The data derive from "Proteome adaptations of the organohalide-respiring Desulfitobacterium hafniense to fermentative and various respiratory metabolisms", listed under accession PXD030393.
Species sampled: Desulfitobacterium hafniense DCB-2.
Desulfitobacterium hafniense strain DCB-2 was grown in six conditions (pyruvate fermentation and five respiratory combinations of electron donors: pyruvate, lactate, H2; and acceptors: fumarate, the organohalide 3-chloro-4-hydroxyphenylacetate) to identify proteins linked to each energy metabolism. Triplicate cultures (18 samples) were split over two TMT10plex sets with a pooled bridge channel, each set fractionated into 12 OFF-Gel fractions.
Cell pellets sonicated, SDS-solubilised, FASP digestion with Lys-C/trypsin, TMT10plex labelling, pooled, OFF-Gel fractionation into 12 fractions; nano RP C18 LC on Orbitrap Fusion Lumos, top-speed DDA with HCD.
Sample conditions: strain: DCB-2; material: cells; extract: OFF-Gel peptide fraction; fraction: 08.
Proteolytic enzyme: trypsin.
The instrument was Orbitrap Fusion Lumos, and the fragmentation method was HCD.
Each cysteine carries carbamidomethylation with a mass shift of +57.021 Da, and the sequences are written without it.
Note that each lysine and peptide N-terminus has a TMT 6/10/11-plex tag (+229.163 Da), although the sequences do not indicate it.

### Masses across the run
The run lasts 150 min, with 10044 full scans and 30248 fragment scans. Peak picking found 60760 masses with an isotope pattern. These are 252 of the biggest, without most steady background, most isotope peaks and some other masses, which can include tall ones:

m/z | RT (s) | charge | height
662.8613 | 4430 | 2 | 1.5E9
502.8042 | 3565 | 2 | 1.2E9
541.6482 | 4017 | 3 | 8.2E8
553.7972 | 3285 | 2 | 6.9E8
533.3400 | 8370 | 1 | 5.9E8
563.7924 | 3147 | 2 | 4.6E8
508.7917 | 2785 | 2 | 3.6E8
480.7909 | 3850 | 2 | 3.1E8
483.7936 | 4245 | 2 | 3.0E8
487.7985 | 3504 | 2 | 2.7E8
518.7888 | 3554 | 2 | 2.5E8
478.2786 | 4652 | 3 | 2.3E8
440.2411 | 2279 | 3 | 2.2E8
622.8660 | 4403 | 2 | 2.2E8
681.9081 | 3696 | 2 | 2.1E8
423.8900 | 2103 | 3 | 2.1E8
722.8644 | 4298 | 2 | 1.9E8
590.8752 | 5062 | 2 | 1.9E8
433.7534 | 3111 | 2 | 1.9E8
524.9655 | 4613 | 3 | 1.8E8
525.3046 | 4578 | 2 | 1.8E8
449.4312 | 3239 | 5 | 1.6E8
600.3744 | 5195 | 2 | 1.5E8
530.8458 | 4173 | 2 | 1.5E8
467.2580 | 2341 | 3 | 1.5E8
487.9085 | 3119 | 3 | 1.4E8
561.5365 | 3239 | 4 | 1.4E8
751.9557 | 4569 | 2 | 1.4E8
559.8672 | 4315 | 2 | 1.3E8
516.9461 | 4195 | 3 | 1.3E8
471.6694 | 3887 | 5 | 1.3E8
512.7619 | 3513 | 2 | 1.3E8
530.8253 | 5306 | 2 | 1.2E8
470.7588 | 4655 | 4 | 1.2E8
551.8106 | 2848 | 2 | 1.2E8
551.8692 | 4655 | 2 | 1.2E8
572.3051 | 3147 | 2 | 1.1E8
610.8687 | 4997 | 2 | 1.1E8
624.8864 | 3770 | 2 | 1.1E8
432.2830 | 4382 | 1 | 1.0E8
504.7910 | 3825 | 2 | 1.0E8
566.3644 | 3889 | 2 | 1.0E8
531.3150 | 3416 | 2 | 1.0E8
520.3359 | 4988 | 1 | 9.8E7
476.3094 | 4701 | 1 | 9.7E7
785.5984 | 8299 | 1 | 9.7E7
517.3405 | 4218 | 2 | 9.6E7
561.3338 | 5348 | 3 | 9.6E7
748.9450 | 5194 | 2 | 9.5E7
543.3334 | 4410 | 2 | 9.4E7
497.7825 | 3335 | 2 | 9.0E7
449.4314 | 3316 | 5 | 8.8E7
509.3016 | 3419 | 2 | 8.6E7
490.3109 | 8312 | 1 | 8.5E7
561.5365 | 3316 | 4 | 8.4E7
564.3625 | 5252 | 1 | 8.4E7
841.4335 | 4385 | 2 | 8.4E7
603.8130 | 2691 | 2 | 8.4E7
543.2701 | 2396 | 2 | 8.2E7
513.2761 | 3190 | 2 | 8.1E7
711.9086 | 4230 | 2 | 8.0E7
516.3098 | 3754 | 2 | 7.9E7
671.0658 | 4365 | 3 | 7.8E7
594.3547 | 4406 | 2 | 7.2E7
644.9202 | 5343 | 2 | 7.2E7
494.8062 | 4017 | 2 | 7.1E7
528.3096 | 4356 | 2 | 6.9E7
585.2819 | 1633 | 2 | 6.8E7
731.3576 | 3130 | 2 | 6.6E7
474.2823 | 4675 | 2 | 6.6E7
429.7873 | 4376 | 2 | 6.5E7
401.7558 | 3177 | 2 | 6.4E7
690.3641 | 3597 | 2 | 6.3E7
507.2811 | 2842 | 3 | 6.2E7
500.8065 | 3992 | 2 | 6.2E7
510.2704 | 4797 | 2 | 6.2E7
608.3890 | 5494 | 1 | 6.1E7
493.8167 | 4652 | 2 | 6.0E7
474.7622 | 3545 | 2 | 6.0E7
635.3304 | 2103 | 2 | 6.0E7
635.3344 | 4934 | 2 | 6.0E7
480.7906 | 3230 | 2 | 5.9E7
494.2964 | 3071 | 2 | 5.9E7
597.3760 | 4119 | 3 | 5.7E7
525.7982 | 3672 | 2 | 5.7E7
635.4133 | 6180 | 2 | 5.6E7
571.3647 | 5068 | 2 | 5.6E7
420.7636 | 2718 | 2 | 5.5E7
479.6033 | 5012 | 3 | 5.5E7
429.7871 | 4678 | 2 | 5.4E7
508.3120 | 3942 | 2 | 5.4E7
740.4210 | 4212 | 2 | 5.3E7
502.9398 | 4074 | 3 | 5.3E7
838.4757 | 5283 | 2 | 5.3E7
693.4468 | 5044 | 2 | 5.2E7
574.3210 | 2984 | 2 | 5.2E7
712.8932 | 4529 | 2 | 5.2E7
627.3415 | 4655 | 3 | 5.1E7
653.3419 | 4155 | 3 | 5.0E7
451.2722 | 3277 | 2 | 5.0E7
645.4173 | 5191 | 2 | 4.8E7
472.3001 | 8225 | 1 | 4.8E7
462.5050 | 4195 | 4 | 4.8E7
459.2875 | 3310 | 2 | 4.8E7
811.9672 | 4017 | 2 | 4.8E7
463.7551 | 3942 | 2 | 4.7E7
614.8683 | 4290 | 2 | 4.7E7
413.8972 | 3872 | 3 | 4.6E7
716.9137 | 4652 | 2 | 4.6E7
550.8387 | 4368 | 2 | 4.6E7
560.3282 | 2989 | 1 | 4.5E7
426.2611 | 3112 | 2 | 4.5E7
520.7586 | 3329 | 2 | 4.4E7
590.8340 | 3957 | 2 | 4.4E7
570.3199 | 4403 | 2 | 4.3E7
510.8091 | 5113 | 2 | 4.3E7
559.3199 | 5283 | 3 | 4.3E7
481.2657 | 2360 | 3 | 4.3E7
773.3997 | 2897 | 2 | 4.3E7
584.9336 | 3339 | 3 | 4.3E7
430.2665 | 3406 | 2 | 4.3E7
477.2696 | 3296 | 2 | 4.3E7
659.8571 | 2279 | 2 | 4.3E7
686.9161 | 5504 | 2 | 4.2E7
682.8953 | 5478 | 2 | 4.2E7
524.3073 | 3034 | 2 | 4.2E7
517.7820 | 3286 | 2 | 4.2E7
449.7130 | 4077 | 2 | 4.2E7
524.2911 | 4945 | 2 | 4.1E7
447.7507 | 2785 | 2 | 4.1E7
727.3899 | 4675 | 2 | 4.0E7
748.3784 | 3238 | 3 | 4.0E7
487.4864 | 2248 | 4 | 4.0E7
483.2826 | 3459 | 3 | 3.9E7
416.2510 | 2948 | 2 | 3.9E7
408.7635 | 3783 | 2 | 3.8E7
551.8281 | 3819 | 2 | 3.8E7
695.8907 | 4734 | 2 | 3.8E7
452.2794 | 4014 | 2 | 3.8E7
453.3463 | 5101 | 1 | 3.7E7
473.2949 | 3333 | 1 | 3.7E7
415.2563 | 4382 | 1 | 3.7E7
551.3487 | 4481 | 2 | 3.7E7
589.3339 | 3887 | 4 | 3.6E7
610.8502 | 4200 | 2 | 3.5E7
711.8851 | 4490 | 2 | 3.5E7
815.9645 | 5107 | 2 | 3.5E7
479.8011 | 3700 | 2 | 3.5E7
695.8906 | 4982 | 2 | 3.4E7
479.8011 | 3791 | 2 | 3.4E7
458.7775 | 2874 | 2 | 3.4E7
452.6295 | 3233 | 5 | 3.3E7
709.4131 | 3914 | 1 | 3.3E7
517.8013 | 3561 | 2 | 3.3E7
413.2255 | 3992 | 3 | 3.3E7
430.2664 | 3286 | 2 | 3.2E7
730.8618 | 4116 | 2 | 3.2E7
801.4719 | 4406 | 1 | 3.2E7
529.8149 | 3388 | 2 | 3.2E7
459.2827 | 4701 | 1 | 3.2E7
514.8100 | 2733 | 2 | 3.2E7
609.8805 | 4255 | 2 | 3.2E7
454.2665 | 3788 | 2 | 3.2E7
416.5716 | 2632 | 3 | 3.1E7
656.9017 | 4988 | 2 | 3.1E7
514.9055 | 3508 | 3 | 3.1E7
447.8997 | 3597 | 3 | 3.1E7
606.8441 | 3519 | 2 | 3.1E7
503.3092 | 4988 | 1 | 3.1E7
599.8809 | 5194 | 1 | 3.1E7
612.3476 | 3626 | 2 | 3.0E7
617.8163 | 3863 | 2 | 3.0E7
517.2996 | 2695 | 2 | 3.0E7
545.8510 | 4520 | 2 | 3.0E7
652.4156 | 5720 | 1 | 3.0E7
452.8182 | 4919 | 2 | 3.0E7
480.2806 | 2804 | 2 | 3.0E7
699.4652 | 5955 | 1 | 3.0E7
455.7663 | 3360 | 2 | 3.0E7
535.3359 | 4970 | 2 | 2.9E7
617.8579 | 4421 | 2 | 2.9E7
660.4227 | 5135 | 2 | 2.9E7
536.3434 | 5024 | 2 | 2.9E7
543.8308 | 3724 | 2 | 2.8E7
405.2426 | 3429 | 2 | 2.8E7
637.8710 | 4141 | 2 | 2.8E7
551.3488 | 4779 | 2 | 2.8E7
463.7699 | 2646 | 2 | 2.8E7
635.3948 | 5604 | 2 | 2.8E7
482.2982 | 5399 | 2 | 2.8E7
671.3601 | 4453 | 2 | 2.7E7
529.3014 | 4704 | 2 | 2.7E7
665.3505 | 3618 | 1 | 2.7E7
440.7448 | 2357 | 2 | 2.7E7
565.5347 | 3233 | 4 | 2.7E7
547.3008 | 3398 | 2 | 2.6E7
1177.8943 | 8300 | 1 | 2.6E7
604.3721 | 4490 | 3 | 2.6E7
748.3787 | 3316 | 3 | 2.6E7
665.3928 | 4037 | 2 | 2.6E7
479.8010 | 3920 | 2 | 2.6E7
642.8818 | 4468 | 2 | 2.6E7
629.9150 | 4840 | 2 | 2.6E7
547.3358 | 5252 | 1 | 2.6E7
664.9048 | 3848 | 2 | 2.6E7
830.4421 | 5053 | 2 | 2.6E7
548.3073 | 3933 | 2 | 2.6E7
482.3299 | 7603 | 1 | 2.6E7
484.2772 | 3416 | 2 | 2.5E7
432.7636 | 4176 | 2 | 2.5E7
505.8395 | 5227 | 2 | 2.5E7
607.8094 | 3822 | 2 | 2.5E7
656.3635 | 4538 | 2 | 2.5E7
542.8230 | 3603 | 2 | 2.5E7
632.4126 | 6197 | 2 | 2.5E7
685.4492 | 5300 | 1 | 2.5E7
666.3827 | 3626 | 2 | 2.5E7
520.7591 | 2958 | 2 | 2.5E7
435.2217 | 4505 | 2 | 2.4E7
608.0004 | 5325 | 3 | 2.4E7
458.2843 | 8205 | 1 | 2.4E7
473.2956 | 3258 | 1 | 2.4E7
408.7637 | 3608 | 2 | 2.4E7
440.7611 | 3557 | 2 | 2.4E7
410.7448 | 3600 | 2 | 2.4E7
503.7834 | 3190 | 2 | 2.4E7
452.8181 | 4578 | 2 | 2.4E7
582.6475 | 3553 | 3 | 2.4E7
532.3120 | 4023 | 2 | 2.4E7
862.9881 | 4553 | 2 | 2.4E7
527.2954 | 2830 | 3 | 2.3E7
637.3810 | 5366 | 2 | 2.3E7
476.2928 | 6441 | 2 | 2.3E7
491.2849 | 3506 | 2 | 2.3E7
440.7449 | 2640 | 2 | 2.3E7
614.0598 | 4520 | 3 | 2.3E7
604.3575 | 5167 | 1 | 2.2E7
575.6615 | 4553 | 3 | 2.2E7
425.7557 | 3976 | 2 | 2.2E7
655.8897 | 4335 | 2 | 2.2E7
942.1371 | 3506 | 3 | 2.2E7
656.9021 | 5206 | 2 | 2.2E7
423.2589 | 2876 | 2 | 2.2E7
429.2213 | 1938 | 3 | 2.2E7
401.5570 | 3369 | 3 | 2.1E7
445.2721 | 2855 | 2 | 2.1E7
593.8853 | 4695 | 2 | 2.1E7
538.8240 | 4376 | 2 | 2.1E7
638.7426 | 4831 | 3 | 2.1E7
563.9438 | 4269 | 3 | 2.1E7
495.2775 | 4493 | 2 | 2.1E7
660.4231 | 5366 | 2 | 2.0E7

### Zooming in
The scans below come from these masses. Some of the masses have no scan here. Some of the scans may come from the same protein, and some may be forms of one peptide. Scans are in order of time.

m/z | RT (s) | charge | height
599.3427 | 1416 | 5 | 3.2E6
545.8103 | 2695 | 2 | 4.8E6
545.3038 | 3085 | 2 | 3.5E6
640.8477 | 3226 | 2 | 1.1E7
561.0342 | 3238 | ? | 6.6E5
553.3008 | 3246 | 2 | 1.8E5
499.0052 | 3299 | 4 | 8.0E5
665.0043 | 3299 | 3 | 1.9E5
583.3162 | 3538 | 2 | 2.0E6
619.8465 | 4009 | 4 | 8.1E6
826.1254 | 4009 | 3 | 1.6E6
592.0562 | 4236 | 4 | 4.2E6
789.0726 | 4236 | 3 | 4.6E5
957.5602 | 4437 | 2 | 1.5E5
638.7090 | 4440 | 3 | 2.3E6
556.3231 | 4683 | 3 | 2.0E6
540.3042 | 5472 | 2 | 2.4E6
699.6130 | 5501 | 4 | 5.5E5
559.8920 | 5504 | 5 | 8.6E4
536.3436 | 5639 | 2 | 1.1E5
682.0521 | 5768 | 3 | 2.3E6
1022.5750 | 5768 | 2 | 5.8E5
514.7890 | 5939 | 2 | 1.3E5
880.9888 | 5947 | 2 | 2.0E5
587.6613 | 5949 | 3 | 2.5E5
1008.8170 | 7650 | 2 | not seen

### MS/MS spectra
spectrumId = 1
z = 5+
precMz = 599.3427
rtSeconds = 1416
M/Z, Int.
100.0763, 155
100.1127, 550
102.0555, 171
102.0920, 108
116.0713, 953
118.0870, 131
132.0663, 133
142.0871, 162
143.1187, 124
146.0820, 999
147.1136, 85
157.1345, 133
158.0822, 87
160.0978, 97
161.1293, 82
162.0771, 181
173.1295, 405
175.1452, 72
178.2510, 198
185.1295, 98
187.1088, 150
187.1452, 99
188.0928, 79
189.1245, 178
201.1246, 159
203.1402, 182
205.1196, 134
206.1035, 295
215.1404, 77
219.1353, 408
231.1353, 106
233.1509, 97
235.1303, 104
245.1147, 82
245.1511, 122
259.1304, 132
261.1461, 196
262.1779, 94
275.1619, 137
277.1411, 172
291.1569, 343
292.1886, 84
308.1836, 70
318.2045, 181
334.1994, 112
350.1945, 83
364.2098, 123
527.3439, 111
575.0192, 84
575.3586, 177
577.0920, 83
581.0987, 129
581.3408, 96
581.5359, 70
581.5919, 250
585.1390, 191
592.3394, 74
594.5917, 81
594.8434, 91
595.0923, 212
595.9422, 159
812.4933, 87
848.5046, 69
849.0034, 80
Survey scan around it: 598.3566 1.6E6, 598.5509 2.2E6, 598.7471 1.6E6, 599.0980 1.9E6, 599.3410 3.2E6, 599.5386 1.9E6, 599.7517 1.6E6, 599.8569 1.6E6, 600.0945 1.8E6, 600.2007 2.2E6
Proposed peptide: no reliable match

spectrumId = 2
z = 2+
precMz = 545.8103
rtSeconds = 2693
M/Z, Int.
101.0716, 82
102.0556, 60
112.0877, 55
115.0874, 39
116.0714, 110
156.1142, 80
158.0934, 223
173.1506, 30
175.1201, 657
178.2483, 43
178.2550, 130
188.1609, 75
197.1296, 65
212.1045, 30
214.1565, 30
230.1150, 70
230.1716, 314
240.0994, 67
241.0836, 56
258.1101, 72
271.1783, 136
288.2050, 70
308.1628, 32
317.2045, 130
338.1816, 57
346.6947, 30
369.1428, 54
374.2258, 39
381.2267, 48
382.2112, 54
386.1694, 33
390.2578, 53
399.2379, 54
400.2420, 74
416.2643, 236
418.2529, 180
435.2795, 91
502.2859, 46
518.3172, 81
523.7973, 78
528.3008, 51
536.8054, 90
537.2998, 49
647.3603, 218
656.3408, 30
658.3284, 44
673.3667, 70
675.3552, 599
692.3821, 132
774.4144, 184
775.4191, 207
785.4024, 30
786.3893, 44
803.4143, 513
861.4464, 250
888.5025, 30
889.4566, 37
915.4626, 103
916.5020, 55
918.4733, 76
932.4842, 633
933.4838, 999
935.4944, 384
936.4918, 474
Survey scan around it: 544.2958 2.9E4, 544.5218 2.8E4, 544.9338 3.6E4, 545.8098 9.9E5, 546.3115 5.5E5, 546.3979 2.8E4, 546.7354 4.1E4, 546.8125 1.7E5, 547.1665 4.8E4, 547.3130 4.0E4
Proposed peptide: STQEQLR
Posterior probability: 0.98
Interpreted peaks:
- immonium Q, 101.0716
- immonium E, 102.0556
- immonium R-NH3, 112.0877
- y1-NH3, 158.0934
- y1, 175.1201
- cleaved tag, 230.1716
- y2-NH3, 271.1783
- y2, 288.2050
- b1, 317.2045
- QEQ internal, 386.1694
- a2, 390.2578
- y3-NH3, 399.2379
- b2-H2O, 400.2420
- y3, 416.2643
- b2, 418.2529
- a3, 518.3172
- b3-H2O, 528.3008
- precursor-H2O 2+, 536.8054
- precursor-NH3 2+, 537.2998
- a4, 647.3603
- y5-NH3, 656.3408
- b4-NH3, 658.3284
- y5, 673.3667
- b4, 675.3552
- y6, 774.4144
- a5, 775.4191
- b5-H2O, 785.4024
- b5-NH3, 786.3893
- b5, 803.4143
- a6, 888.5025
- b6, 916.5020

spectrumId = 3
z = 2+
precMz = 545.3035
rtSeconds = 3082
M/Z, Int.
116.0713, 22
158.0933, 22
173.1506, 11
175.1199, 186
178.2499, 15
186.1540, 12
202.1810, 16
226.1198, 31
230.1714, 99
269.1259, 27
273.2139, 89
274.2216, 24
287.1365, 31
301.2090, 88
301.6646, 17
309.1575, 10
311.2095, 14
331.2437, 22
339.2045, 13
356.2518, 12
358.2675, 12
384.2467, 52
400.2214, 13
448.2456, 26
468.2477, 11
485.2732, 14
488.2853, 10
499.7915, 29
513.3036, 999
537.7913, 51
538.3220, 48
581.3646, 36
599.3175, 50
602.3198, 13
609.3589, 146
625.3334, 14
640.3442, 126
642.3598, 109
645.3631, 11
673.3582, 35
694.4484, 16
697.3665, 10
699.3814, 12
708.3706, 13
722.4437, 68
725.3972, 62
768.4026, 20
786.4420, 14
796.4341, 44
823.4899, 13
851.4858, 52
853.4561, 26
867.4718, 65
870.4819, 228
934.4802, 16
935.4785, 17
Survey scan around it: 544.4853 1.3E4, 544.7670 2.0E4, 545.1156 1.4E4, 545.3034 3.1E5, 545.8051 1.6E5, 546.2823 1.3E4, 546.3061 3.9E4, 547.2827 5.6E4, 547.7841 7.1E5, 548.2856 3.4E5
Proposed peptide: AM(+15.99)PGAIER
Posterior probability: 0.99
Interpreted peaks:
- y1-NH3, 158.0933
- y1, 175.1199
- PGA internal, 226.1198
- cleaved tag, 230.1714
- a1, 273.2139
- y2-NH3, 287.1365
- b1, 301.2090
- PGAI internal, 339.2045
- b2-CH4SO, 384.2467
- y3-NH3, 400.2214
- b2, 448.2456
- PGAIE internal, 468.2477
- y4, 488.2853
- precursor-CH4SO 2+, 513.3036
- b4-CH4SO, 538.3220
- b4, 602.3198
- b5-CH4SO, 609.3589
- y6-NH3, 625.3334
- y6, 642.3598
- a5, 645.3631
- b5, 673.3582
- b6-CH4SO, 722.4437
- y7-CH4SO, 725.3972
- b6, 786.4420
- b7-CH4SO, 851.4858

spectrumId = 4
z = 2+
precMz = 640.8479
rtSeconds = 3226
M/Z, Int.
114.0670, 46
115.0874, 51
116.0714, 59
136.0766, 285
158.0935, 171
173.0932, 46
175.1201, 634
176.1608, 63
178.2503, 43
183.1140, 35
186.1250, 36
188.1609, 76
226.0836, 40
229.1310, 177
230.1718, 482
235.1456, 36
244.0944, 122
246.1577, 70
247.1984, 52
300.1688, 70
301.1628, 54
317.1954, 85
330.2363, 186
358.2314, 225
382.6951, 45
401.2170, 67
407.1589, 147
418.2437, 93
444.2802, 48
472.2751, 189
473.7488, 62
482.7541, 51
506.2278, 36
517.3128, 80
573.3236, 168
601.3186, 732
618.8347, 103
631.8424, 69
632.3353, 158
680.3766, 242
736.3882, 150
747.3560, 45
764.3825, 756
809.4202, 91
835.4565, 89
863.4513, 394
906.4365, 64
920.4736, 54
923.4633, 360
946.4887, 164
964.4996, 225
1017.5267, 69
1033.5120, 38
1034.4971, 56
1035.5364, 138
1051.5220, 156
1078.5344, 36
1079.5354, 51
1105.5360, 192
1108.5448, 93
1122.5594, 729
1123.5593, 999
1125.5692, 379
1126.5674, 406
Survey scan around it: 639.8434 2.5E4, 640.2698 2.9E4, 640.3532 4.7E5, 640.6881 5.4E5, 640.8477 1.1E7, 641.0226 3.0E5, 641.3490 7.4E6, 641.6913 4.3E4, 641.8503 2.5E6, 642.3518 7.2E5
Proposed peptide: QNEYVTAAR
Posterior probability: 0.99
Interpreted peaks:
- immonium Y, 136.0766
- y1-NH3, 158.0935
- TA internal, 173.0932
- y1, 175.1201
- NE-H2O internal, 226.0836
- y2-NH3, 229.1310
- cleaved tag, 230.1718
- NE internal, 244.0944
- y2, 246.1577
- y3-NH3, 300.1688
- y3, 317.1954
- a1, 330.2363
- b1, 358.2314
- y4-NH3, 401.2170
- NEY internal, 407.1589
- y4, 418.2437
- a2, 444.2802
- b2, 472.2751
- NEYV internal, 506.2278
- y5, 517.3128
- a3, 573.3236
- b3, 601.3186
- precursor-H2O 2+, 631.8424
- precursor-NH3 2+, 632.3353
- y6, 680.3766
- a4, 736.3882
- b4-NH3, 747.3560
- b4, 764.3825
- y7, 809.4202
- a5, 835.4565
- b5, 863.4513
- y8-NH3, 906.4365
- y8, 923.4633
- b6-H2O, 946.4887
- b6, 964.4996
- b7-H2O, 1017.5267
- b7, 1035.5364

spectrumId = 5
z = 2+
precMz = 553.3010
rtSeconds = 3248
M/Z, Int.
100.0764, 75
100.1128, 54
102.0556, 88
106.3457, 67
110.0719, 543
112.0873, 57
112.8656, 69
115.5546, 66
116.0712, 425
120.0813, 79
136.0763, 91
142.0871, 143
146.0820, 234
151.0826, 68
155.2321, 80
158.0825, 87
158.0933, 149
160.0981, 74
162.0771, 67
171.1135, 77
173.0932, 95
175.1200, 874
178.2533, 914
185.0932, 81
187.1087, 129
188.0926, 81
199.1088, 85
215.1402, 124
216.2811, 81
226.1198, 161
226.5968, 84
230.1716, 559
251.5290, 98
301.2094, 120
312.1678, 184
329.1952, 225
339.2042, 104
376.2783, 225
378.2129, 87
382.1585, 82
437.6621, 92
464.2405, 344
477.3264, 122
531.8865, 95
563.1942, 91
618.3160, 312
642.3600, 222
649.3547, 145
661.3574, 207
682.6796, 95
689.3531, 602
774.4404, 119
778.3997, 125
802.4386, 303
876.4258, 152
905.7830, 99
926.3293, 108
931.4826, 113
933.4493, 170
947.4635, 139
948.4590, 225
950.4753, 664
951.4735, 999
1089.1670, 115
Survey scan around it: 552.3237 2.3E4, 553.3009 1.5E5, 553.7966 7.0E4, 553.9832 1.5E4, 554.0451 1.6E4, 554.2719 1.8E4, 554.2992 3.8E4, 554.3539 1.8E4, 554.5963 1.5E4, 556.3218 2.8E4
Relative to scan 3, this peptide measures about 16.00 Da heavier. Recurring here: that scan's b1, y1 and y6. Moved by the same mass: scan 3's b2 to 464.2405, b4 to 618.3160, b5 to 689.3531, b6 to 802.4386.
Proposed peptide: AM(+31.99)PGAIER
Posterior probability: 0.90
Interpreted peaks:
- immonium E, 102.0556
- immonium R-NH3, 112.0873
- y1-NH3, 158.0933
- y1, 175.1200
- PGA internal, 226.1198
- cleaved tag, 230.1716
- b1, 301.2094
- PGAI internal, 339.2042
- b2, 464.2405
- b4, 618.3160
- y6, 642.3600
- a5, 661.3574
- b5, 689.3531
- a6, 774.4404
- b6, 802.4386
- b7, 931.4826

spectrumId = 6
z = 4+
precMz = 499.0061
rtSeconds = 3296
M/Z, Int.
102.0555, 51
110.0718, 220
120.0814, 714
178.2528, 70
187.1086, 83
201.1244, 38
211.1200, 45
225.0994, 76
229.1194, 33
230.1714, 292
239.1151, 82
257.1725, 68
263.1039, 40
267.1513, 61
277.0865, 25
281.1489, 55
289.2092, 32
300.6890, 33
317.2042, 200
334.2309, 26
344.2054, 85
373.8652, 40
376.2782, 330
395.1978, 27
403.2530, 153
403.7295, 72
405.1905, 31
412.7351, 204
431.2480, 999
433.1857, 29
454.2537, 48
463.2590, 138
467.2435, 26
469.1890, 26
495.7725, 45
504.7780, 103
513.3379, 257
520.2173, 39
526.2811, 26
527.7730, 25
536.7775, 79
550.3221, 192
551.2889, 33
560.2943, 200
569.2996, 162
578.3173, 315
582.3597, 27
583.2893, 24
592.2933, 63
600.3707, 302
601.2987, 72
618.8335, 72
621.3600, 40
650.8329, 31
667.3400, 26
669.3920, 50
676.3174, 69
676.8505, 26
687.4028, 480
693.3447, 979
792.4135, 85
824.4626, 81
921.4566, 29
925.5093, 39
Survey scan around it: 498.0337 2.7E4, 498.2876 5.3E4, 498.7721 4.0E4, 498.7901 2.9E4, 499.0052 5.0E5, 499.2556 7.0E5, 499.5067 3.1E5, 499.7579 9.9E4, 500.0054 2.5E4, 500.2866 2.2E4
Proposed peptide: SNFDVEM(+15.99)THSSHK
Posterior probability: 0.99
Interpreted peaks:
- immonium E, 102.0555
- immonium H, 110.0718
- immonium F, 120.0814
- VE-CO internal, 201.1244
- TH-CO internal, 211.1200
- HS internal, 225.0994
- VE internal, 229.1194
- cleaved tag, 230.1714
- TH internal, 239.1151
- y2 2+, 257.1725
- FD internal, 263.1039
- EM(+15.99) internal, 277.0865
- a1, 289.2092
- y3 2+, 300.6890
- b1, 317.2042
- y4 2+, 344.2054
- y1, 376.2782
- a2, 403.2530
- y5-H2O 2+, 403.7295
- y5 2+, 412.7351
- b2, 431.2480
- y6-H2O 2+, 454.2537
- y6 2+, 463.2590
- y7-CH4SO 2+, 504.7780
- y2, 513.3379
- y7-H2O 2+, 527.7730
- y7 2+, 536.7775
- a3, 550.3221
- y8-CH4SO 2+, 569.2996
- b3, 578.3173
- y3-H2O, 582.3597
- y8-H2O 2+, 592.2933
- y3, 600.3707
- y8 2+, 601.2987
- y9-CH4SO 2+, 618.8335
- y9 2+, 650.8329
- y4-H2O, 669.3920
- b4-NH3, 676.3174
- y4, 687.4028
- b4, 693.3447
- b5, 792.4135
- y5, 824.4626
- b6, 921.4566
- y6, 925.5093

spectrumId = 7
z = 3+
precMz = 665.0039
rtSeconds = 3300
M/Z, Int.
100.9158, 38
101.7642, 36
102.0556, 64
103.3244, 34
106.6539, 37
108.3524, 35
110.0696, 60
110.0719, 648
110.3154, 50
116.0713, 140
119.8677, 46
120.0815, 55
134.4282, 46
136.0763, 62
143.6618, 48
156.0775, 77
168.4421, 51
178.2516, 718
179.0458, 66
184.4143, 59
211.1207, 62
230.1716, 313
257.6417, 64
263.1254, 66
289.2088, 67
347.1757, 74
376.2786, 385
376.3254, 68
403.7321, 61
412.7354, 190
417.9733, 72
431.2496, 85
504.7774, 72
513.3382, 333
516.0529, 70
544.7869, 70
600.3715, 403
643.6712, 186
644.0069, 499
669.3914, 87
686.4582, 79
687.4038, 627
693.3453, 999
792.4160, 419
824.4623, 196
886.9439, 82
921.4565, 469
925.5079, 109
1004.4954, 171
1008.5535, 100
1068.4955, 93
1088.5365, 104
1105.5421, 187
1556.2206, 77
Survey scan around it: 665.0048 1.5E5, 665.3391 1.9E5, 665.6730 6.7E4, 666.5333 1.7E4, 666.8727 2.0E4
Same neutral mass as scan 6, at another charge and at about the same time. The peaks in common include that scan's b6, y1, y2, y3, y4, y5, y5 2+ and y6.
Proposed peptide: SNFDVEM(+15.99)THSSHK
Posterior probability: 0.99
Interpreted peaks:
- immonium E, 102.0556
- immonium H, 110.0719
- immonium F, 120.0815
- cleaved tag, 230.1716
- a1, 289.2088
- y1, 376.2786
- y5-H2O 2+, 403.7321
- y5 2+, 412.7354
- b2, 431.2496
- y2, 513.3382
- y3, 600.3715
- precursor-CH4SO 3+, 643.6712
- y4-H2O, 669.3914
- y4, 687.4038
- b4, 693.3453
- b5, 792.4160
- y5, 824.4623
- b6, 921.4565
- y6, 925.5079
- b7-CH4SO, 1004.4954
- y7-CH4SO, 1008.5535
- b7, 1068.4955
- b8-CH4SO, 1105.5421

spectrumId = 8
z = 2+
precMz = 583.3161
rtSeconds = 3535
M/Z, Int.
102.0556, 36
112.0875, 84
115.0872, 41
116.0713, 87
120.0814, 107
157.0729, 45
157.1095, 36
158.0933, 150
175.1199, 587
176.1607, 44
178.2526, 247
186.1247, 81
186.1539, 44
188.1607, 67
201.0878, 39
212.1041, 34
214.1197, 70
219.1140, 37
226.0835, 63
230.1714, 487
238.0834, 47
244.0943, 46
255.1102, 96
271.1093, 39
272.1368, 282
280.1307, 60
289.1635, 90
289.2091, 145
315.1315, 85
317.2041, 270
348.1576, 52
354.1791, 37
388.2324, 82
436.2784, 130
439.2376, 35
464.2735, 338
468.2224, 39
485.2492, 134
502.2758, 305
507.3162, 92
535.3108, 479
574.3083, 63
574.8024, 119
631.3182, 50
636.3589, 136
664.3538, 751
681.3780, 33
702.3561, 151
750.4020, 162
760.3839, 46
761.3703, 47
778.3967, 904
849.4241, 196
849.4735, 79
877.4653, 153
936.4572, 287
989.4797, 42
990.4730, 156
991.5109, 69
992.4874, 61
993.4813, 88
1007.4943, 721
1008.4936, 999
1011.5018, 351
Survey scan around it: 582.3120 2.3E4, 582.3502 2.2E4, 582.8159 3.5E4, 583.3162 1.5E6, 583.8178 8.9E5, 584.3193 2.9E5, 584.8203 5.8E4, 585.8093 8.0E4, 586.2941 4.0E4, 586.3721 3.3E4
Proposed peptide: SFAENVNR
Posterior probability: 0.99
Interpreted peaks:
- immonium E, 102.0556
- immonium R-NH3, 112.0875
- immonium F, 120.0814
- y1-H2O, 157.1095
- y1-NH3, 158.0933
- y1, 175.1199
- NV-CO internal, 186.1247
- AE internal, 201.0878
- NV internal, 214.1197
- FA internal, 219.1140
- EN-H2O internal, 226.0835
- cleaved tag, 230.1714
- EN internal, 244.0943
- y2-NH3, 272.1368
- y2, 289.1635
- a1, 289.2091
- AEN internal, 315.1315
- b1, 317.2041
- FAE internal, 348.1576
- y3, 388.2324
- a2, 436.2784
- b2, 464.2735
- y4-NH3, 485.2492
- y4, 502.2758
- a3, 507.3162
- b3, 535.3108
- precursor-H2O 2+, 574.3083
- precursor-NH3 2+, 574.8024
- y5, 631.3182
- a4, 636.3589
- b4, 664.3538
- y6, 702.3561
- a5, 750.4020
- b5-H2O, 760.3839
- b5-NH3, 761.3703
- b5, 778.3967
- y7, 849.4241
- a6, 849.4735
- b6, 877.4653
- b7, 991.5109

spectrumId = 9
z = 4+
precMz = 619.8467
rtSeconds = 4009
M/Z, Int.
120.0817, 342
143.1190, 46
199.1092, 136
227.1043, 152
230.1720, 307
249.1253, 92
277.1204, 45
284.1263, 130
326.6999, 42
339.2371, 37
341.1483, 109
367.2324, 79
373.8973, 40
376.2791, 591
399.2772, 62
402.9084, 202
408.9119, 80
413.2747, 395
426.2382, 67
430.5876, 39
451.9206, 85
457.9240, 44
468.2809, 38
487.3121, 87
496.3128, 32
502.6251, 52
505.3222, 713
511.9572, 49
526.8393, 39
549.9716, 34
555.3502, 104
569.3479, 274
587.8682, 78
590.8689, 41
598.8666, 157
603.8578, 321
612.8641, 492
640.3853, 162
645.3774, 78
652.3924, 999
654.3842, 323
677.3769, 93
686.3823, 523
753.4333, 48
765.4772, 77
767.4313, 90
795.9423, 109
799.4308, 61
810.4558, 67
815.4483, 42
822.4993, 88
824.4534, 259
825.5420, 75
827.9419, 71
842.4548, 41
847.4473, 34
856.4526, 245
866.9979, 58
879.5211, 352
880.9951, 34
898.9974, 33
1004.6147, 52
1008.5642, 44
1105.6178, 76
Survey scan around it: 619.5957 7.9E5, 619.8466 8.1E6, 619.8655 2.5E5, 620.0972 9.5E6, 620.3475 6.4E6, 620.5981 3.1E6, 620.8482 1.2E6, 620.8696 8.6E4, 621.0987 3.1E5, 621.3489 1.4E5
Proposed peptide: HTKPSQSM(+15.99)PQ(+0.98)GGIFEK
Posterior probability: 0.99
Interpreted peaks:
- immonium F, 120.0817
- PQ(+0.98)-CO internal, 199.1092
- PQ(+0.98) internal, 227.1043
- cleaved tag, 230.1720
- FE-CO internal, 249.1253
- FE internal, 277.1204
- PQ(+0.98)G internal, 284.1263
- y3 2+, 326.6999
- a1, 339.2371
- PQ(+0.98)GG internal, 341.1483
- b1, 367.2324
- y1, 376.2791
- b7 3+, 408.9119
- b3 2+, 413.2747
- b8 3+, 457.9240
- b2, 468.2809
- y2-H2O, 487.3121
- b5-H2O 2+, 496.3128
- y2, 505.3222
- b6 2+, 569.3479
- b7-H2O 2+, 603.8578
- b7 2+, 612.8641
- y3, 652.3924
- b8-H2O 2+, 677.3769
- b8 2+, 686.3823
- y4, 765.4772
- b10 2+, 799.4308
- y5, 822.4993
- b3, 825.5420
- b11 2+, 827.9419
- b12-H2O 2+, 847.4473
- b12 2+, 856.4526
- y6, 879.5211
- y7, 1008.5642
- y8, 1105.6178

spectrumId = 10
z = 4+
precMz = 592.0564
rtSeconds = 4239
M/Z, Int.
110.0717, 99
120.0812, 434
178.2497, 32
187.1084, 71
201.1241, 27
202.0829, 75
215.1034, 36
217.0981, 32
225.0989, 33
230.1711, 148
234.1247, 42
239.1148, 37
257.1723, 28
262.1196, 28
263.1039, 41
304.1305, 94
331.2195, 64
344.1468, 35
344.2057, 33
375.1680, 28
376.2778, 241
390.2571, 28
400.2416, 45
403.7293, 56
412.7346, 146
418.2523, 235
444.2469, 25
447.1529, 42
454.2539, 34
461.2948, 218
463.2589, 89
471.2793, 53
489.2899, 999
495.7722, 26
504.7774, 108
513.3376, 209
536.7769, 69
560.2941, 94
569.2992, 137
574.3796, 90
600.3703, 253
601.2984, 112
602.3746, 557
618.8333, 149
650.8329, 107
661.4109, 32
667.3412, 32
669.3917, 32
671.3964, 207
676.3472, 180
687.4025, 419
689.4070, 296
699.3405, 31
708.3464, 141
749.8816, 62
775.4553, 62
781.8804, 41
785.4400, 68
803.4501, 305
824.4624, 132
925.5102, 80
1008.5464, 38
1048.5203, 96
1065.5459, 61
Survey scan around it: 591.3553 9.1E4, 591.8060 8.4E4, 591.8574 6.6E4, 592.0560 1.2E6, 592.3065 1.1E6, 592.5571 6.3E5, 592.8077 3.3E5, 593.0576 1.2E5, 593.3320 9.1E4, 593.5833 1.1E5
Against scan 6, this peptide measures about 372.20 Da heavier. Shared peaks include scan 6's y4 2+, y5, y5 2+, y6, y6 2+, y7 2+, y8 2+ and y9 2+. Shifted by that mass: that scan's b1 to 689.4070 (b5 here), b2 to 803.4501 (b6 here), b4 to 1065.5459 (b8 here).
Proposed peptide: TSALSNFDVEM(+15.99)THSSHK
Posterior probability: 0.99
Interpreted peaks:
- immonium H, 110.0717
- immonium F, 120.0812
- DV-CO internal, 187.1084
- LS internal, 201.1241
- SN internal, 202.0829
- DV internal, 215.1034
- HS internal, 225.0989
- cleaved tag, 230.1711
- NF-CO internal, 234.1247
- TH internal, 239.1148
- y2 2+, 257.1723
- NF internal, 262.1196
- FD internal, 263.1039
- b1, 331.2195
- DVE internal, 344.1468
- y4 2+, 344.2057
- y1, 376.2778
- a2, 390.2571
- b2-H2O, 400.2416
- y5-H2O 2+, 403.7293
- y5 2+, 412.7346
- b2, 418.2523
- y6-H2O 2+, 454.2539
- a3, 461.2948
- y6 2+, 463.2589
- b3-H2O, 471.2793
- b3, 489.2899
- y7-CH4SO 2+, 504.7774
- y2, 513.3376
- y7 2+, 536.7769
- y8-CH4SO 2+, 569.2992
- a4, 574.3796
- y3, 600.3703
- y8 2+, 601.2984
- b4, 602.3746
- y9-CH4SO 2+, 618.8333
- y9 2+, 650.8329
- a5, 661.4109
- y4-H2O, 669.3917
- b5-H2O, 671.3964
- y10-CH4SO 2+, 676.3472
- y4, 687.4025
- b5, 689.4070
- y10-H2O 2+, 699.3405
- y10 2+, 708.3464
- y11-CH4SO 2+, 749.8816
- a6, 775.4553
- y11 2+, 781.8804
- b6-H2O, 785.4400
- b6, 803.4501
- y5, 824.4624
- y6, 925.5102
- y7-CH4SO, 1008.5464
- b8-NH3, 1048.5203
- b8, 1065.5459

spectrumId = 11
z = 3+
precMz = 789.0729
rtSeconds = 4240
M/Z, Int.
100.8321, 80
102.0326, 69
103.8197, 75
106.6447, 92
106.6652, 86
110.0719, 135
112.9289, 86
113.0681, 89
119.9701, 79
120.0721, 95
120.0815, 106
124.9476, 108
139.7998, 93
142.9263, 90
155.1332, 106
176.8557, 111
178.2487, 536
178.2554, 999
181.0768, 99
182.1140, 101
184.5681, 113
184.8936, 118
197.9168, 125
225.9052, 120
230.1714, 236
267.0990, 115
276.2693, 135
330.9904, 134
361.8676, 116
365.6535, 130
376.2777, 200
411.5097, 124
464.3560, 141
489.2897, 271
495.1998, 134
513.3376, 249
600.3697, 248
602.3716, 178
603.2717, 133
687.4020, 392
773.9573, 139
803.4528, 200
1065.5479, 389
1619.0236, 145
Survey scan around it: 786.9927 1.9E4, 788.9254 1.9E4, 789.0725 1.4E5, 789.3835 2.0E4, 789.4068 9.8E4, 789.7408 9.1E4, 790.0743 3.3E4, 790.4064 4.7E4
The same neutral mass as scan 10, in a different charge state and at about the same time. Recurring here: scan 10's b3, b4, b6, b8, y1, y2, y3 and y4.
Proposed peptide: TSALSNFDVEM(+15.99)THSSHK
Posterior probability: 0.90
Runners-up: TSALSNFDVEMTH(+15.99)SSHK (prob. 0.05)
Interpreted peaks (best match):
- immonium H, 110.0719
- immonium F, 120.0815
- cleaved tag, 230.1714
- y1, 376.2777
- b3, 489.2897
- y2, 513.3376
- y3, 600.3697
- b4, 602.3716
- y4, 687.4020
- b6, 803.4528
- b8, 1065.5479

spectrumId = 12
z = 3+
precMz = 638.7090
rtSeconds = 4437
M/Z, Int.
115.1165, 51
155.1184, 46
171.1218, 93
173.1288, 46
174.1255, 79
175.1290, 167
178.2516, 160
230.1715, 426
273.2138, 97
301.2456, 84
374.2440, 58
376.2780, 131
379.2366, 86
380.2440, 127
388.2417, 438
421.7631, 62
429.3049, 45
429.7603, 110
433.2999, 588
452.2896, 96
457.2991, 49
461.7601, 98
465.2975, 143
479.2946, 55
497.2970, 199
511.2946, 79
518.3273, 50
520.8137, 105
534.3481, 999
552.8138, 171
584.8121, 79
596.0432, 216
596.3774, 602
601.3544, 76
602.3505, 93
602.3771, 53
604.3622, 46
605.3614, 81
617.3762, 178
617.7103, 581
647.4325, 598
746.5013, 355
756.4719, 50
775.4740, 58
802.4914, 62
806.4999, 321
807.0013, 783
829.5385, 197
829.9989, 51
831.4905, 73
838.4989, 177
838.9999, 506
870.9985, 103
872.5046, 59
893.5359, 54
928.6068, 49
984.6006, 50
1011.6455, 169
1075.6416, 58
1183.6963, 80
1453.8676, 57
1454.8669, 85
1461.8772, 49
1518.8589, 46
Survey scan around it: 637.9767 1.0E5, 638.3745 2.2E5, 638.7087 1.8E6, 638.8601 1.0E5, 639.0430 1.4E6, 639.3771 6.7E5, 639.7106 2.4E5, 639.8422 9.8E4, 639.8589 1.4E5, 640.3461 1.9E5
Proposed peptide: KGDM(+31.99)VM(+15.99)VITGK
Posterior probability: 0.90
Interpreted peaks:
- cleaved tag, 230.1715
- y1, 376.2780
- b3 2+, 380.2440
- y2, 433.2999
- b4 2+, 461.7601
- b5 2+, 511.2946
- y3, 534.3481
- b6 2+, 584.8121
- precursor-CH4SO 3+, 617.3762
- y4, 647.4325
- y5, 746.5013
- y6-CH4SO, 829.5385
- y6, 893.5359
- y7-CH4SO, 928.6068

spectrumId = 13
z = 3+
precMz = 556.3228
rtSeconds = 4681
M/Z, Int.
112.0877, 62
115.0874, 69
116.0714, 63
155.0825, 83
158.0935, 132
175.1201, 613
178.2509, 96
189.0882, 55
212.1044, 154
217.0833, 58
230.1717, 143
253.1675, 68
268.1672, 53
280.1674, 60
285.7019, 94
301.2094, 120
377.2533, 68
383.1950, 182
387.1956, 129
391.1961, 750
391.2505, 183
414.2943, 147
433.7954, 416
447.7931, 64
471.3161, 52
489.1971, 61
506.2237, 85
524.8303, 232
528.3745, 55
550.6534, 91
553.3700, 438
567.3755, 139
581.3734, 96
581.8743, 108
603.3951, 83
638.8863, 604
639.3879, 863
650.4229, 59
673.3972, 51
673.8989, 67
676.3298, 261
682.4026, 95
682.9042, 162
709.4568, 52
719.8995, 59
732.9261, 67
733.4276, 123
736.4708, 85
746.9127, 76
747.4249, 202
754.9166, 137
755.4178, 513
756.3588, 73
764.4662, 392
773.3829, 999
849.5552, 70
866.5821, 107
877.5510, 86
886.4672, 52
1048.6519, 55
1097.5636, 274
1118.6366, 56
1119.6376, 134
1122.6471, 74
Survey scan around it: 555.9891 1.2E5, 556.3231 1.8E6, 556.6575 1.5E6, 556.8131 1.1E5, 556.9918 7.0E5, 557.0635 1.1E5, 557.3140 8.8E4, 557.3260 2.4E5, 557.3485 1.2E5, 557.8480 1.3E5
Proposed peptide: ALRPNIPGIDSER
Posterior probability: 0.99
Interpreted peaks:
- immonium R-NH3, 112.0877
- PG internal, 155.0825
- y1-NH3, 158.0935
- y1, 175.1201
- SE-CO internal, 189.0882
- PN internal, 212.1044
- SE internal, 217.0833
- cleaved tag, 230.1717
- IPG internal, 268.1672
- b3 2+, 285.7019
- b1, 301.2094
- PGID internal, 383.1950
- y7 2+, 387.1956
- y3, 391.1961
- b5 2+, 391.2505
- b2, 414.2943
- b6 2+, 447.7931
- y4-NH3, 489.1971
- y4, 506.2237
- b8 2+, 524.8303
- b3-NH3, 553.3700
- b9 2+, 581.3734
- b9 2+ isotope, 581.8743
- b10 2+, 638.8863
- b10 2+ isotope, 639.3879
- b4-NH3, 650.4229
- b11-H2O 2+, 673.3972
- b11-H2O 2+ isotope, 673.8989
- y6, 676.3298
- b11 2+, 682.4026
- y7-NH3, 756.3588
- b5-NH3, 764.4662
- y7, 773.3829
- b6-NH3, 877.5510
- y8, 886.4672
- b8, 1048.6519
- y10, 1097.5636

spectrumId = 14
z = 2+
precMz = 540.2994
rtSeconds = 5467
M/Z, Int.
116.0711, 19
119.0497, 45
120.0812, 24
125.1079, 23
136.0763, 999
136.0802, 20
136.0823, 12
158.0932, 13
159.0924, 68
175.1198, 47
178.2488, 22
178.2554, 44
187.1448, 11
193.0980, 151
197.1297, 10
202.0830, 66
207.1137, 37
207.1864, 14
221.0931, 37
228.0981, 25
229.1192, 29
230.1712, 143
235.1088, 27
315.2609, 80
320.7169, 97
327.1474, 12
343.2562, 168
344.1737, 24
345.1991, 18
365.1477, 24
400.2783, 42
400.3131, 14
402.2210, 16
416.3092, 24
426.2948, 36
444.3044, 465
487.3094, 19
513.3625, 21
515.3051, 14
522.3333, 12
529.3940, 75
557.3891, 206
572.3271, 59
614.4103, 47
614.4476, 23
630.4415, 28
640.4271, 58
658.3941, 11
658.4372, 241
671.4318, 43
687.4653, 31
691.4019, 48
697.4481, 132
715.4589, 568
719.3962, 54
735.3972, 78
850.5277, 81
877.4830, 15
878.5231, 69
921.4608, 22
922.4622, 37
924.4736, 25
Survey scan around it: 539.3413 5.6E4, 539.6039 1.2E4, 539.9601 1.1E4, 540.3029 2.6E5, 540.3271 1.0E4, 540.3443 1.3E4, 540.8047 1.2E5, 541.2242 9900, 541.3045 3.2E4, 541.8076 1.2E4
Proposed peptide: DGLGFWR
Posterior probability: 0.80
Interpreted peaks:
- immonium F, 120.0812
- y1-NH3, 158.0932
- immonium W, 159.0924
- y1, 175.1198
- cleaved tag, 230.1712
- y2-NH3, 344.1737
- b1, 345.1991
- b2, 402.2210
- a3, 487.3094
- b3, 515.3051
- b4, 572.3271
- a5, 691.4019
- b5, 719.3962
- y6, 735.3972

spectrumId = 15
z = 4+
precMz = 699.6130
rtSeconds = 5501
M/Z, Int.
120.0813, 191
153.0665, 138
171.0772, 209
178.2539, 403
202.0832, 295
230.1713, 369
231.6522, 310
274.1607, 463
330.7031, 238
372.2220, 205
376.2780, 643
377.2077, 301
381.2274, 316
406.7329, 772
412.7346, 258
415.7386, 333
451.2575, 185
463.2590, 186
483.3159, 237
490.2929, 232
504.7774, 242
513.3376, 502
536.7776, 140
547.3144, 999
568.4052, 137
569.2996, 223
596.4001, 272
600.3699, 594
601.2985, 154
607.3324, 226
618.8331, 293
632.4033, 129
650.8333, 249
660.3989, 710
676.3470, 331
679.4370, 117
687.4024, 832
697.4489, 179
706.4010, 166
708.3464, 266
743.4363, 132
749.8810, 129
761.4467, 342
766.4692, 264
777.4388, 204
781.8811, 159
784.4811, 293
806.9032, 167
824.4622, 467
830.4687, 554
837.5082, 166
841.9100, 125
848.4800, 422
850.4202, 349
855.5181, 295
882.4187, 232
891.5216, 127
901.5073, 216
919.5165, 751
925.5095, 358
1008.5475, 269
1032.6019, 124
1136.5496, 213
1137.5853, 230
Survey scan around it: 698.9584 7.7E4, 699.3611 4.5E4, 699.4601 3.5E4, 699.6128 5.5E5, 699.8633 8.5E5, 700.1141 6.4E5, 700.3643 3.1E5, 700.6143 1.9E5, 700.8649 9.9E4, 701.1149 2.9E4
Against scan 11, this peptide measures about 430.23 Da heavier. Recurring here: scan 11's y1, y2, y3 and y4. Shifted by that mass: that scan's b3 to 919.5165 (b7 here), b4 to 1032.6019 (b8 here).
Proposed peptide: M(+15.99)IGLTSALSNFDVEM(+15.99)THSSHK
Posterior probability: 0.99
Interpreted peaks:
- immonium F, 120.0813
- SN internal, 202.0832
- cleaved tag, 230.1713
- y1, 376.2780
- b1, 377.2077
- y5 2+, 412.7346
- y6 2+, 463.2590
- b3-CH4SO, 483.3159
- b2, 490.2929
- y7-CH4SO 2+, 504.7774
- y2, 513.3376
- y7 2+, 536.7776
- b3, 547.3144
- y8-CH4SO 2+, 569.2996
- b4-CH4SO, 596.4001
- y3, 600.3699
- y8 2+, 601.2985
- y9-CH4SO 2+, 618.8331
- a4, 632.4033
- y9 2+, 650.8333
- b4, 660.3989
- y10-CH4SO 2+, 676.3470
- y4, 687.4024
- b5-CH4SO, 697.4489
- y10 2+, 708.3464
- b5-H2O, 743.4363
- y11-CH4SO 2+, 749.8810
- b5, 761.4467
- y11 2+, 781.8811
- b6-CH4SO, 784.4811
- y5, 824.4622
- b6-H2O, 830.4687
- b6, 848.4800
- y13-CH4SO 2+, 850.4202
- b7-CH4SO, 855.5181
- y13 2+, 882.4187
- a7, 891.5216
- b7-H2O, 901.5073
- b7, 919.5165
- y6, 925.5095
- y7-CH4SO, 1008.5475
- b8, 1032.6019
- y8-CH4SO, 1137.5853

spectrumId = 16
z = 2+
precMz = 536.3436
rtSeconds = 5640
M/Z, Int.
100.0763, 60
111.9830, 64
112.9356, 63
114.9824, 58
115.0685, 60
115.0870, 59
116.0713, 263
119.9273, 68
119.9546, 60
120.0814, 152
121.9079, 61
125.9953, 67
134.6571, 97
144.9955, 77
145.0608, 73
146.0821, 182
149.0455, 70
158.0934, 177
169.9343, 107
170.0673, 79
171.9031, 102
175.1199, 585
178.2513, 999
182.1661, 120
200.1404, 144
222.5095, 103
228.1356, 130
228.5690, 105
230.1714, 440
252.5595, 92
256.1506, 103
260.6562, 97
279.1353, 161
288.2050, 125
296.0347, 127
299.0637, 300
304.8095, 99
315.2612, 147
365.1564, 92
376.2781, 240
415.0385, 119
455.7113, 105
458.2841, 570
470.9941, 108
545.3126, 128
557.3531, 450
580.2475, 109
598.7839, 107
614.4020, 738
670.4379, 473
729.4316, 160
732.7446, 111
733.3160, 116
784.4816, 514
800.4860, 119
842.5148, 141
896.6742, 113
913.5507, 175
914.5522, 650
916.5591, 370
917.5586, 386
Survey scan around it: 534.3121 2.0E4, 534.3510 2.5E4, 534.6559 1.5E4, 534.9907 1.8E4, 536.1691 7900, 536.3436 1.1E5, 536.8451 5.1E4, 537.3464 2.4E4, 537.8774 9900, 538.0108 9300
Proposed peptide: IDVLNIR
Posterior probability: 0.95
Interpreted peaks:
- y1-NH3, 158.0934
- y1, 175.1199
- cleaved tag, 230.1714
- y2, 288.2050
- a1, 315.2612
- b2, 458.2841
- b3, 557.3531
- y5, 614.4020
- b4, 670.4379
- y6, 729.4316
- b5, 784.4816

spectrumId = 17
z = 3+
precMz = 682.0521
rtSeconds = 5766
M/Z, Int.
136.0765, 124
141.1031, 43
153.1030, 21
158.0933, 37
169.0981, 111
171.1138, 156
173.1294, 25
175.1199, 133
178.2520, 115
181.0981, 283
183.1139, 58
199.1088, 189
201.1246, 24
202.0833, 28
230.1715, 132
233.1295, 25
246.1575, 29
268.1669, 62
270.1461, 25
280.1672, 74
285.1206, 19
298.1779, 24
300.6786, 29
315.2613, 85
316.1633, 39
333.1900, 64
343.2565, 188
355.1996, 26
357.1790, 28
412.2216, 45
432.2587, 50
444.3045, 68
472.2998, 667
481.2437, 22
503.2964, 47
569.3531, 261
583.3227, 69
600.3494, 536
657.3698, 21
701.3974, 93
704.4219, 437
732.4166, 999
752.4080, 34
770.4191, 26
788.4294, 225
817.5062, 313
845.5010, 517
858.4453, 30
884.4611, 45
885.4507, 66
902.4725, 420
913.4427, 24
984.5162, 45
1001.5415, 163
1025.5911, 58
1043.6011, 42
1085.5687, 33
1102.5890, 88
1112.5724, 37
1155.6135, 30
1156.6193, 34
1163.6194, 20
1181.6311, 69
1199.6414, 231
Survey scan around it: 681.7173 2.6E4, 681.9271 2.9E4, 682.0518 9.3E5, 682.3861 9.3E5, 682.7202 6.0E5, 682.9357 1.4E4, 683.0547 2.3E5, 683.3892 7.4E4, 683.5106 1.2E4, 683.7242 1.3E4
Proposed peptide: LEPYIPTVNSTPAVSAR
Posterior probability: 0.99
Interpreted peaks:
- immonium Y, 136.0765
- PA-CO internal, 141.1031
- y1-NH3, 158.0933
- PA internal, 169.0981
- AV internal, 171.1138
- TV-CO internal, 173.1294
- y1, 175.1199
- PT-H2O internal, 181.0981
- TV-H2O internal, 183.1139
- PT internal, 199.1088
- TV internal, 201.1246
- NS internal, 202.0833
- cleaved tag, 230.1715
- y2, 246.1575
- PAV internal, 268.1669
- TPA internal, 270.1461
- PTV-H2O internal, 280.1672
- PTV internal, 298.1779
- y6 2+, 300.6786
- a1, 315.2613
- y3-NH3, 316.1633
- y3, 333.1900
- b1, 343.2565
- PAVS internal, 355.1996
- STPA internal, 357.1790
- PTVN internal, 412.2216
- y4, 432.2587
- a2, 444.3045
- b2, 472.2998
- y5, 503.2964
- b3, 569.3531
- y6-NH3, 583.3227
- y6, 600.3494
- y7, 701.3974
- a4, 704.4219
- b4, 732.4166
- y8-H2O, 770.4191
- y8, 788.4294
- a5, 817.5062
- b5, 845.5010
- y9-H2O, 884.4611
- y9-NH3, 885.4507
- y9, 902.4725
- y10-NH3, 984.5162
- y10, 1001.5415
- b7-H2O, 1025.5911
- b7, 1043.6011
- y11-NH3, 1085.5687
- y11, 1102.5890
- y12-H2O, 1181.6311
- y12, 1199.6414

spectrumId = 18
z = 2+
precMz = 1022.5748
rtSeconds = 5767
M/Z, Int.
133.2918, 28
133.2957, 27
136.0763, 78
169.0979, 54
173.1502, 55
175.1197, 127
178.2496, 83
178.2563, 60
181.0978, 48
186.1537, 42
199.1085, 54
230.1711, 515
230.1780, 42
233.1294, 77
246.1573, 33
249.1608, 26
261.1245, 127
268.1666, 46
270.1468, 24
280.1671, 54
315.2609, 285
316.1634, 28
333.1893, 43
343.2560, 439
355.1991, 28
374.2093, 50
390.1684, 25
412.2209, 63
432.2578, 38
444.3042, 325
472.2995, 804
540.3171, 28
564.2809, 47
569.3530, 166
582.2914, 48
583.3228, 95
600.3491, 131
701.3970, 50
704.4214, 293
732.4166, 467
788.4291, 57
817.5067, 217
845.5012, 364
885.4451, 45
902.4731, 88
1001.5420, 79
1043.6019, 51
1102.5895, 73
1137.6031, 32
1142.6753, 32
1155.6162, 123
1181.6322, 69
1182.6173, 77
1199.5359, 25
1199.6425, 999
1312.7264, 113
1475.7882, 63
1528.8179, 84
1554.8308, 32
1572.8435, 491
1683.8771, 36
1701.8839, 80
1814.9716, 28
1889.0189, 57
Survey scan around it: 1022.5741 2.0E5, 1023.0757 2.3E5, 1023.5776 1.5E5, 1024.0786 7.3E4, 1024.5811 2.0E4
Same neutral mass as scan 17, at another charge and at about the same time. The peaks in common include scan 17's y4, y6, y7, y8, y9, y10, y11 and y12.
Proposed peptide: LEPYIPTVNSTPAVSAR
Posterior probability: 0.99
Interpreted peaks:
- immonium Y, 136.0763
- PA internal, 169.0979
- y1, 175.1197
- PT-H2O internal, 181.0978
- PT internal, 199.1085
- cleaved tag, 230.1711
- PY-CO internal, 233.1294
- y2, 246.1573
- PY internal, 261.1245
- PAV internal, 268.1666
- TPA internal, 270.1468
- a1, 315.2609
- y3-NH3, 316.1634
- y3, 333.1893
- b1, 343.2560
- PAVS internal, 355.1991
- PYI internal, 374.2093
- EPY internal, 390.1684
- PTVN internal, 412.2209
- y4, 432.2578
- a2, 444.3042
- b2, 472.2995
- b3, 569.3530
- y6-NH3, 583.3228
- y6, 600.3491
- y7, 701.3970
- a4, 704.4214
- b4, 732.4166
- y8, 788.4291
- a5, 817.5067
- b5, 845.5012
- y9-NH3, 885.4451
- y9, 902.4731
- y10, 1001.5420
- b7, 1043.6019
- y11, 1102.5895
- b8, 1142.6753
- y12-H2O, 1181.6322
- y12-NH3, 1182.6173
- y12, 1199.6425
- y13, 1312.7264
- y14, 1475.7882
- y15-H2O, 1554.8308
- y15, 1572.8435
- y16-H2O, 1683.8771
- y16, 1701.8839

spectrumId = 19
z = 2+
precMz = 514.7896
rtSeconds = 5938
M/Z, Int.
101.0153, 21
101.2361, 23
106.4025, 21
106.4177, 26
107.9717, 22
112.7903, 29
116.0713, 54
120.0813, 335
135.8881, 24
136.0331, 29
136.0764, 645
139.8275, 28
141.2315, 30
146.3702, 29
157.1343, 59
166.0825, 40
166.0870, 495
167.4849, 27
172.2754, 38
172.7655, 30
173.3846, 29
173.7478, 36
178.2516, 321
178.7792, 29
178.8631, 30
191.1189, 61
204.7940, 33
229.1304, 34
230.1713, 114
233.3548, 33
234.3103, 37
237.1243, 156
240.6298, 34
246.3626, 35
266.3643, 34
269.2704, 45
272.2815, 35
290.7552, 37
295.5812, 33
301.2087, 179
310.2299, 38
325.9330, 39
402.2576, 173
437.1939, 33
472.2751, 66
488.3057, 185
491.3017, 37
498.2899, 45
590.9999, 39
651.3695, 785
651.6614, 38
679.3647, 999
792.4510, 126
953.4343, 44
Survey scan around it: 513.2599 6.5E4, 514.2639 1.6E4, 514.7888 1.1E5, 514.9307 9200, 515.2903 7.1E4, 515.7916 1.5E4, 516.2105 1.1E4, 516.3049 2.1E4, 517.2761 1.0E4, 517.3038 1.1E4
Proposed peptide: no reliable match

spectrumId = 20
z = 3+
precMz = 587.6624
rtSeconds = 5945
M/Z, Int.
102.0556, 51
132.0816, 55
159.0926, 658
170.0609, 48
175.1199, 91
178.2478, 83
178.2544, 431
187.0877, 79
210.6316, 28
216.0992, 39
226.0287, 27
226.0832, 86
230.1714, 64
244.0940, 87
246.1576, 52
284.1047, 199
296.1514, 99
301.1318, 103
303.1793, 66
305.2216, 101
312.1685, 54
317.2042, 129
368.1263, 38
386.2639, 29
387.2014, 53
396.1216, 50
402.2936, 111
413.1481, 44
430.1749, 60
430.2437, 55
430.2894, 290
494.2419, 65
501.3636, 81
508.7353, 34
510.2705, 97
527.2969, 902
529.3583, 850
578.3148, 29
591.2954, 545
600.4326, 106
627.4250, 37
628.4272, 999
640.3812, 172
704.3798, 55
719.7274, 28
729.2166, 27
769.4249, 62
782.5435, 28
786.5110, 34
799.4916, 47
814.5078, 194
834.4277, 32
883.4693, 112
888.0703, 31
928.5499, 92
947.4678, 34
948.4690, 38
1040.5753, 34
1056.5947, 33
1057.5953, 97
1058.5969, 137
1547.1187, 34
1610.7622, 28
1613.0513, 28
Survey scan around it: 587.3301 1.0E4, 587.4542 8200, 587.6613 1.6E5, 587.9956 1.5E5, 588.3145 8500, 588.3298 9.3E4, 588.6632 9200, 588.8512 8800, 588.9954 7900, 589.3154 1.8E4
Proposed peptide: SIVVWNELPTM(+15.99)AR
Posterior probability: 0.99
Interpreted peaks:
- immonium E, 102.0556
- immonium W, 159.0926
- y1, 175.1199
- NE-CO internal, 216.0992
- NE-H2O internal, 226.0832
- cleaved tag, 230.1714
- NE internal, 244.0940
- y2, 246.1576
- y5 2+, 296.1514
- WN internal, 301.1318
- b1, 317.2042
- a2, 402.2936
- WNE internal, 430.1749
- y4-CH4SO, 430.2437
- b2, 430.2894
- y4, 494.2419
- a3, 501.3636
- y5-CH4SO, 527.2969
- b3, 529.3583
- y5, 591.2954
- a4, 600.4326
- b4, 628.4272
- y6-CH4SO, 640.3812
- y6, 704.3798
- y7-CH4SO, 769.4249
- a5, 786.5110
- b5, 814.5078
- y8-CH4SO, 883.4693
- b6, 928.5499
- y8, 947.4678
- y8 isotope, 948.4690
- b7-NH3, 1040.5753
- b7, 1057.5953

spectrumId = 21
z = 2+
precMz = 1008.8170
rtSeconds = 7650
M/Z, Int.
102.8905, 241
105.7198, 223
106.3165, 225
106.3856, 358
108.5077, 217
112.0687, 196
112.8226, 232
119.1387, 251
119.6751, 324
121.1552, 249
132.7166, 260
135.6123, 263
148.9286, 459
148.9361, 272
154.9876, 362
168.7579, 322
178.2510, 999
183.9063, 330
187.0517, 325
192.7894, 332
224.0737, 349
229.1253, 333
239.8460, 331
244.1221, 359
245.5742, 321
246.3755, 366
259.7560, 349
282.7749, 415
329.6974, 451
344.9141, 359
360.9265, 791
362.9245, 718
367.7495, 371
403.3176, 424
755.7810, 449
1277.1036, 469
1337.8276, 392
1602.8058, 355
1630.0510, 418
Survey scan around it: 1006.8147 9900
Proposed peptide: none found

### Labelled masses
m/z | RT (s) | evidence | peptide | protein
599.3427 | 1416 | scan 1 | not assigned | -
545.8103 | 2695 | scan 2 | STQEQLR | Binding-protein-dependent transport systems inner membrane component (B8FZY1)
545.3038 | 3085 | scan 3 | AM(+15.99)PGAIER | Ferredoxin (B8FXA0)
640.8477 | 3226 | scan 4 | QNEYVTAAR | Binding-protein-dependent transport systems inner membrane component (B8FZY1)
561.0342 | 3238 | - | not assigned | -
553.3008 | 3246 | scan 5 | AM(+31.99)PGAIER | Ferredoxin (B8FXA0)
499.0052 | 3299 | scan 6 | SNFDVEM(+15.99)THSSHK | Methyl-accepting chemotaxis sensory transducer (B8FSK0)
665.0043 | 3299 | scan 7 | SNFDVEM(+15.99)THSSHK | Methyl-accepting chemotaxis sensory transducer (B8FSK0)
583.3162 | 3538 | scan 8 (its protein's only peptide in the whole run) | SFAENVNR | Metal dependent phosphohydrolase (B8FWT3) (rests on one peptide)
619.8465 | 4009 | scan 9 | HTKPSQSM(+15.99)PQ(+0.98)GGIFEK | rplX
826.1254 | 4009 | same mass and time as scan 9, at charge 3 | HTKPSQSM(+15.99)PQ(+0.98)GGIFEK | rplX
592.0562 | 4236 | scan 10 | TSALSNFDVEM(+15.99)THSSHK | Methyl-accepting chemotaxis sensory transducer (B8FSK0)
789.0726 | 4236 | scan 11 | TSALSNFDVEM(+15.99)THSSHK (site uncertain) | Methyl-accepting chemotaxis sensory transducer (B8FSK0)
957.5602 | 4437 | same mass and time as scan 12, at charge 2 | KGDM(+31.99)VM(+15.99)VITGK | rplX
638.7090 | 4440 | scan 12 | KGDM(+31.99)VM(+15.99)VITGK | rplX
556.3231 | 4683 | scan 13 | ALRPNIPGIDSER | FAD-dependent pyridine nucleotide-disulphide oxidoreductase (B8FP32)
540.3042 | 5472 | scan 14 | DGLGFWR (uncertain) | Methylated-DNA--protein-cysteine methyltransferase (B8G271), if the peptide is right
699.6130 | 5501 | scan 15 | M(+15.99)IGLTSALSNFDVEM(+15.99)THSSHK | Methyl-accepting chemotaxis sensory transducer (B8FSK0)
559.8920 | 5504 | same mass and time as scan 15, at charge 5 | M(+15.99)IGLTSALSNFDVEM(+15.99)THSSHK | Methyl-accepting chemotaxis sensory transducer (B8FSK0)
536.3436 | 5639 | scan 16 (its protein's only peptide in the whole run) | IDVLNIR | Pyruvate phosphate dikinase PEP/pyruvate-binding (B8FZN2) (rests on one peptide)
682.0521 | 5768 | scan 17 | LEPYIPTVNSTPAVSAR | Ferredoxin (B8FXA0)
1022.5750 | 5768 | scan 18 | LEPYIPTVNSTPAVSAR | Ferredoxin (B8FXA0)
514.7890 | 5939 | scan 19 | not assigned | -
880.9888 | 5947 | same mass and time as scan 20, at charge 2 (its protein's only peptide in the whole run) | SIVVWNELPTM(+15.99)AR | LUD domain-containing protein (B8G1M7) (rests on one peptide)
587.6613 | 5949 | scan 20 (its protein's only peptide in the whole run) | SIVVWNELPTM(+15.99)AR | LUD domain-containing protein (B8G1M7) (rests on one peptide)
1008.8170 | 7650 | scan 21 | not assigned | -

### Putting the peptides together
- Scans 2 and 4: 2 peptides of Binding-protein-dependent transport systems inner membrane component (Dhaf_3019, B8FZY1). These scans cover residues 91-97 and 236-244 of its 347 residues.
- Scans 3, 5, 17 and 18: 2 peptides of Ferredoxin (Dhaf_2795, B8FXA0). These scans cover residues 317-333 and 416-423 of its 638 residues.
- Scans 6, 7, 10, 11 and 15: 3 peptides of Methyl-accepting chemotaxis sensory transducer (Dhaf_2177, B8FSK0). These scans cover residues 62-82 of its 493 residues.
- Scans 9 and 12: 2 peptides of Large ribosomal subunit protein uL24 (rplX, Q250M1). These scans cover residues 12-22 and 51-66 of its 112 residues.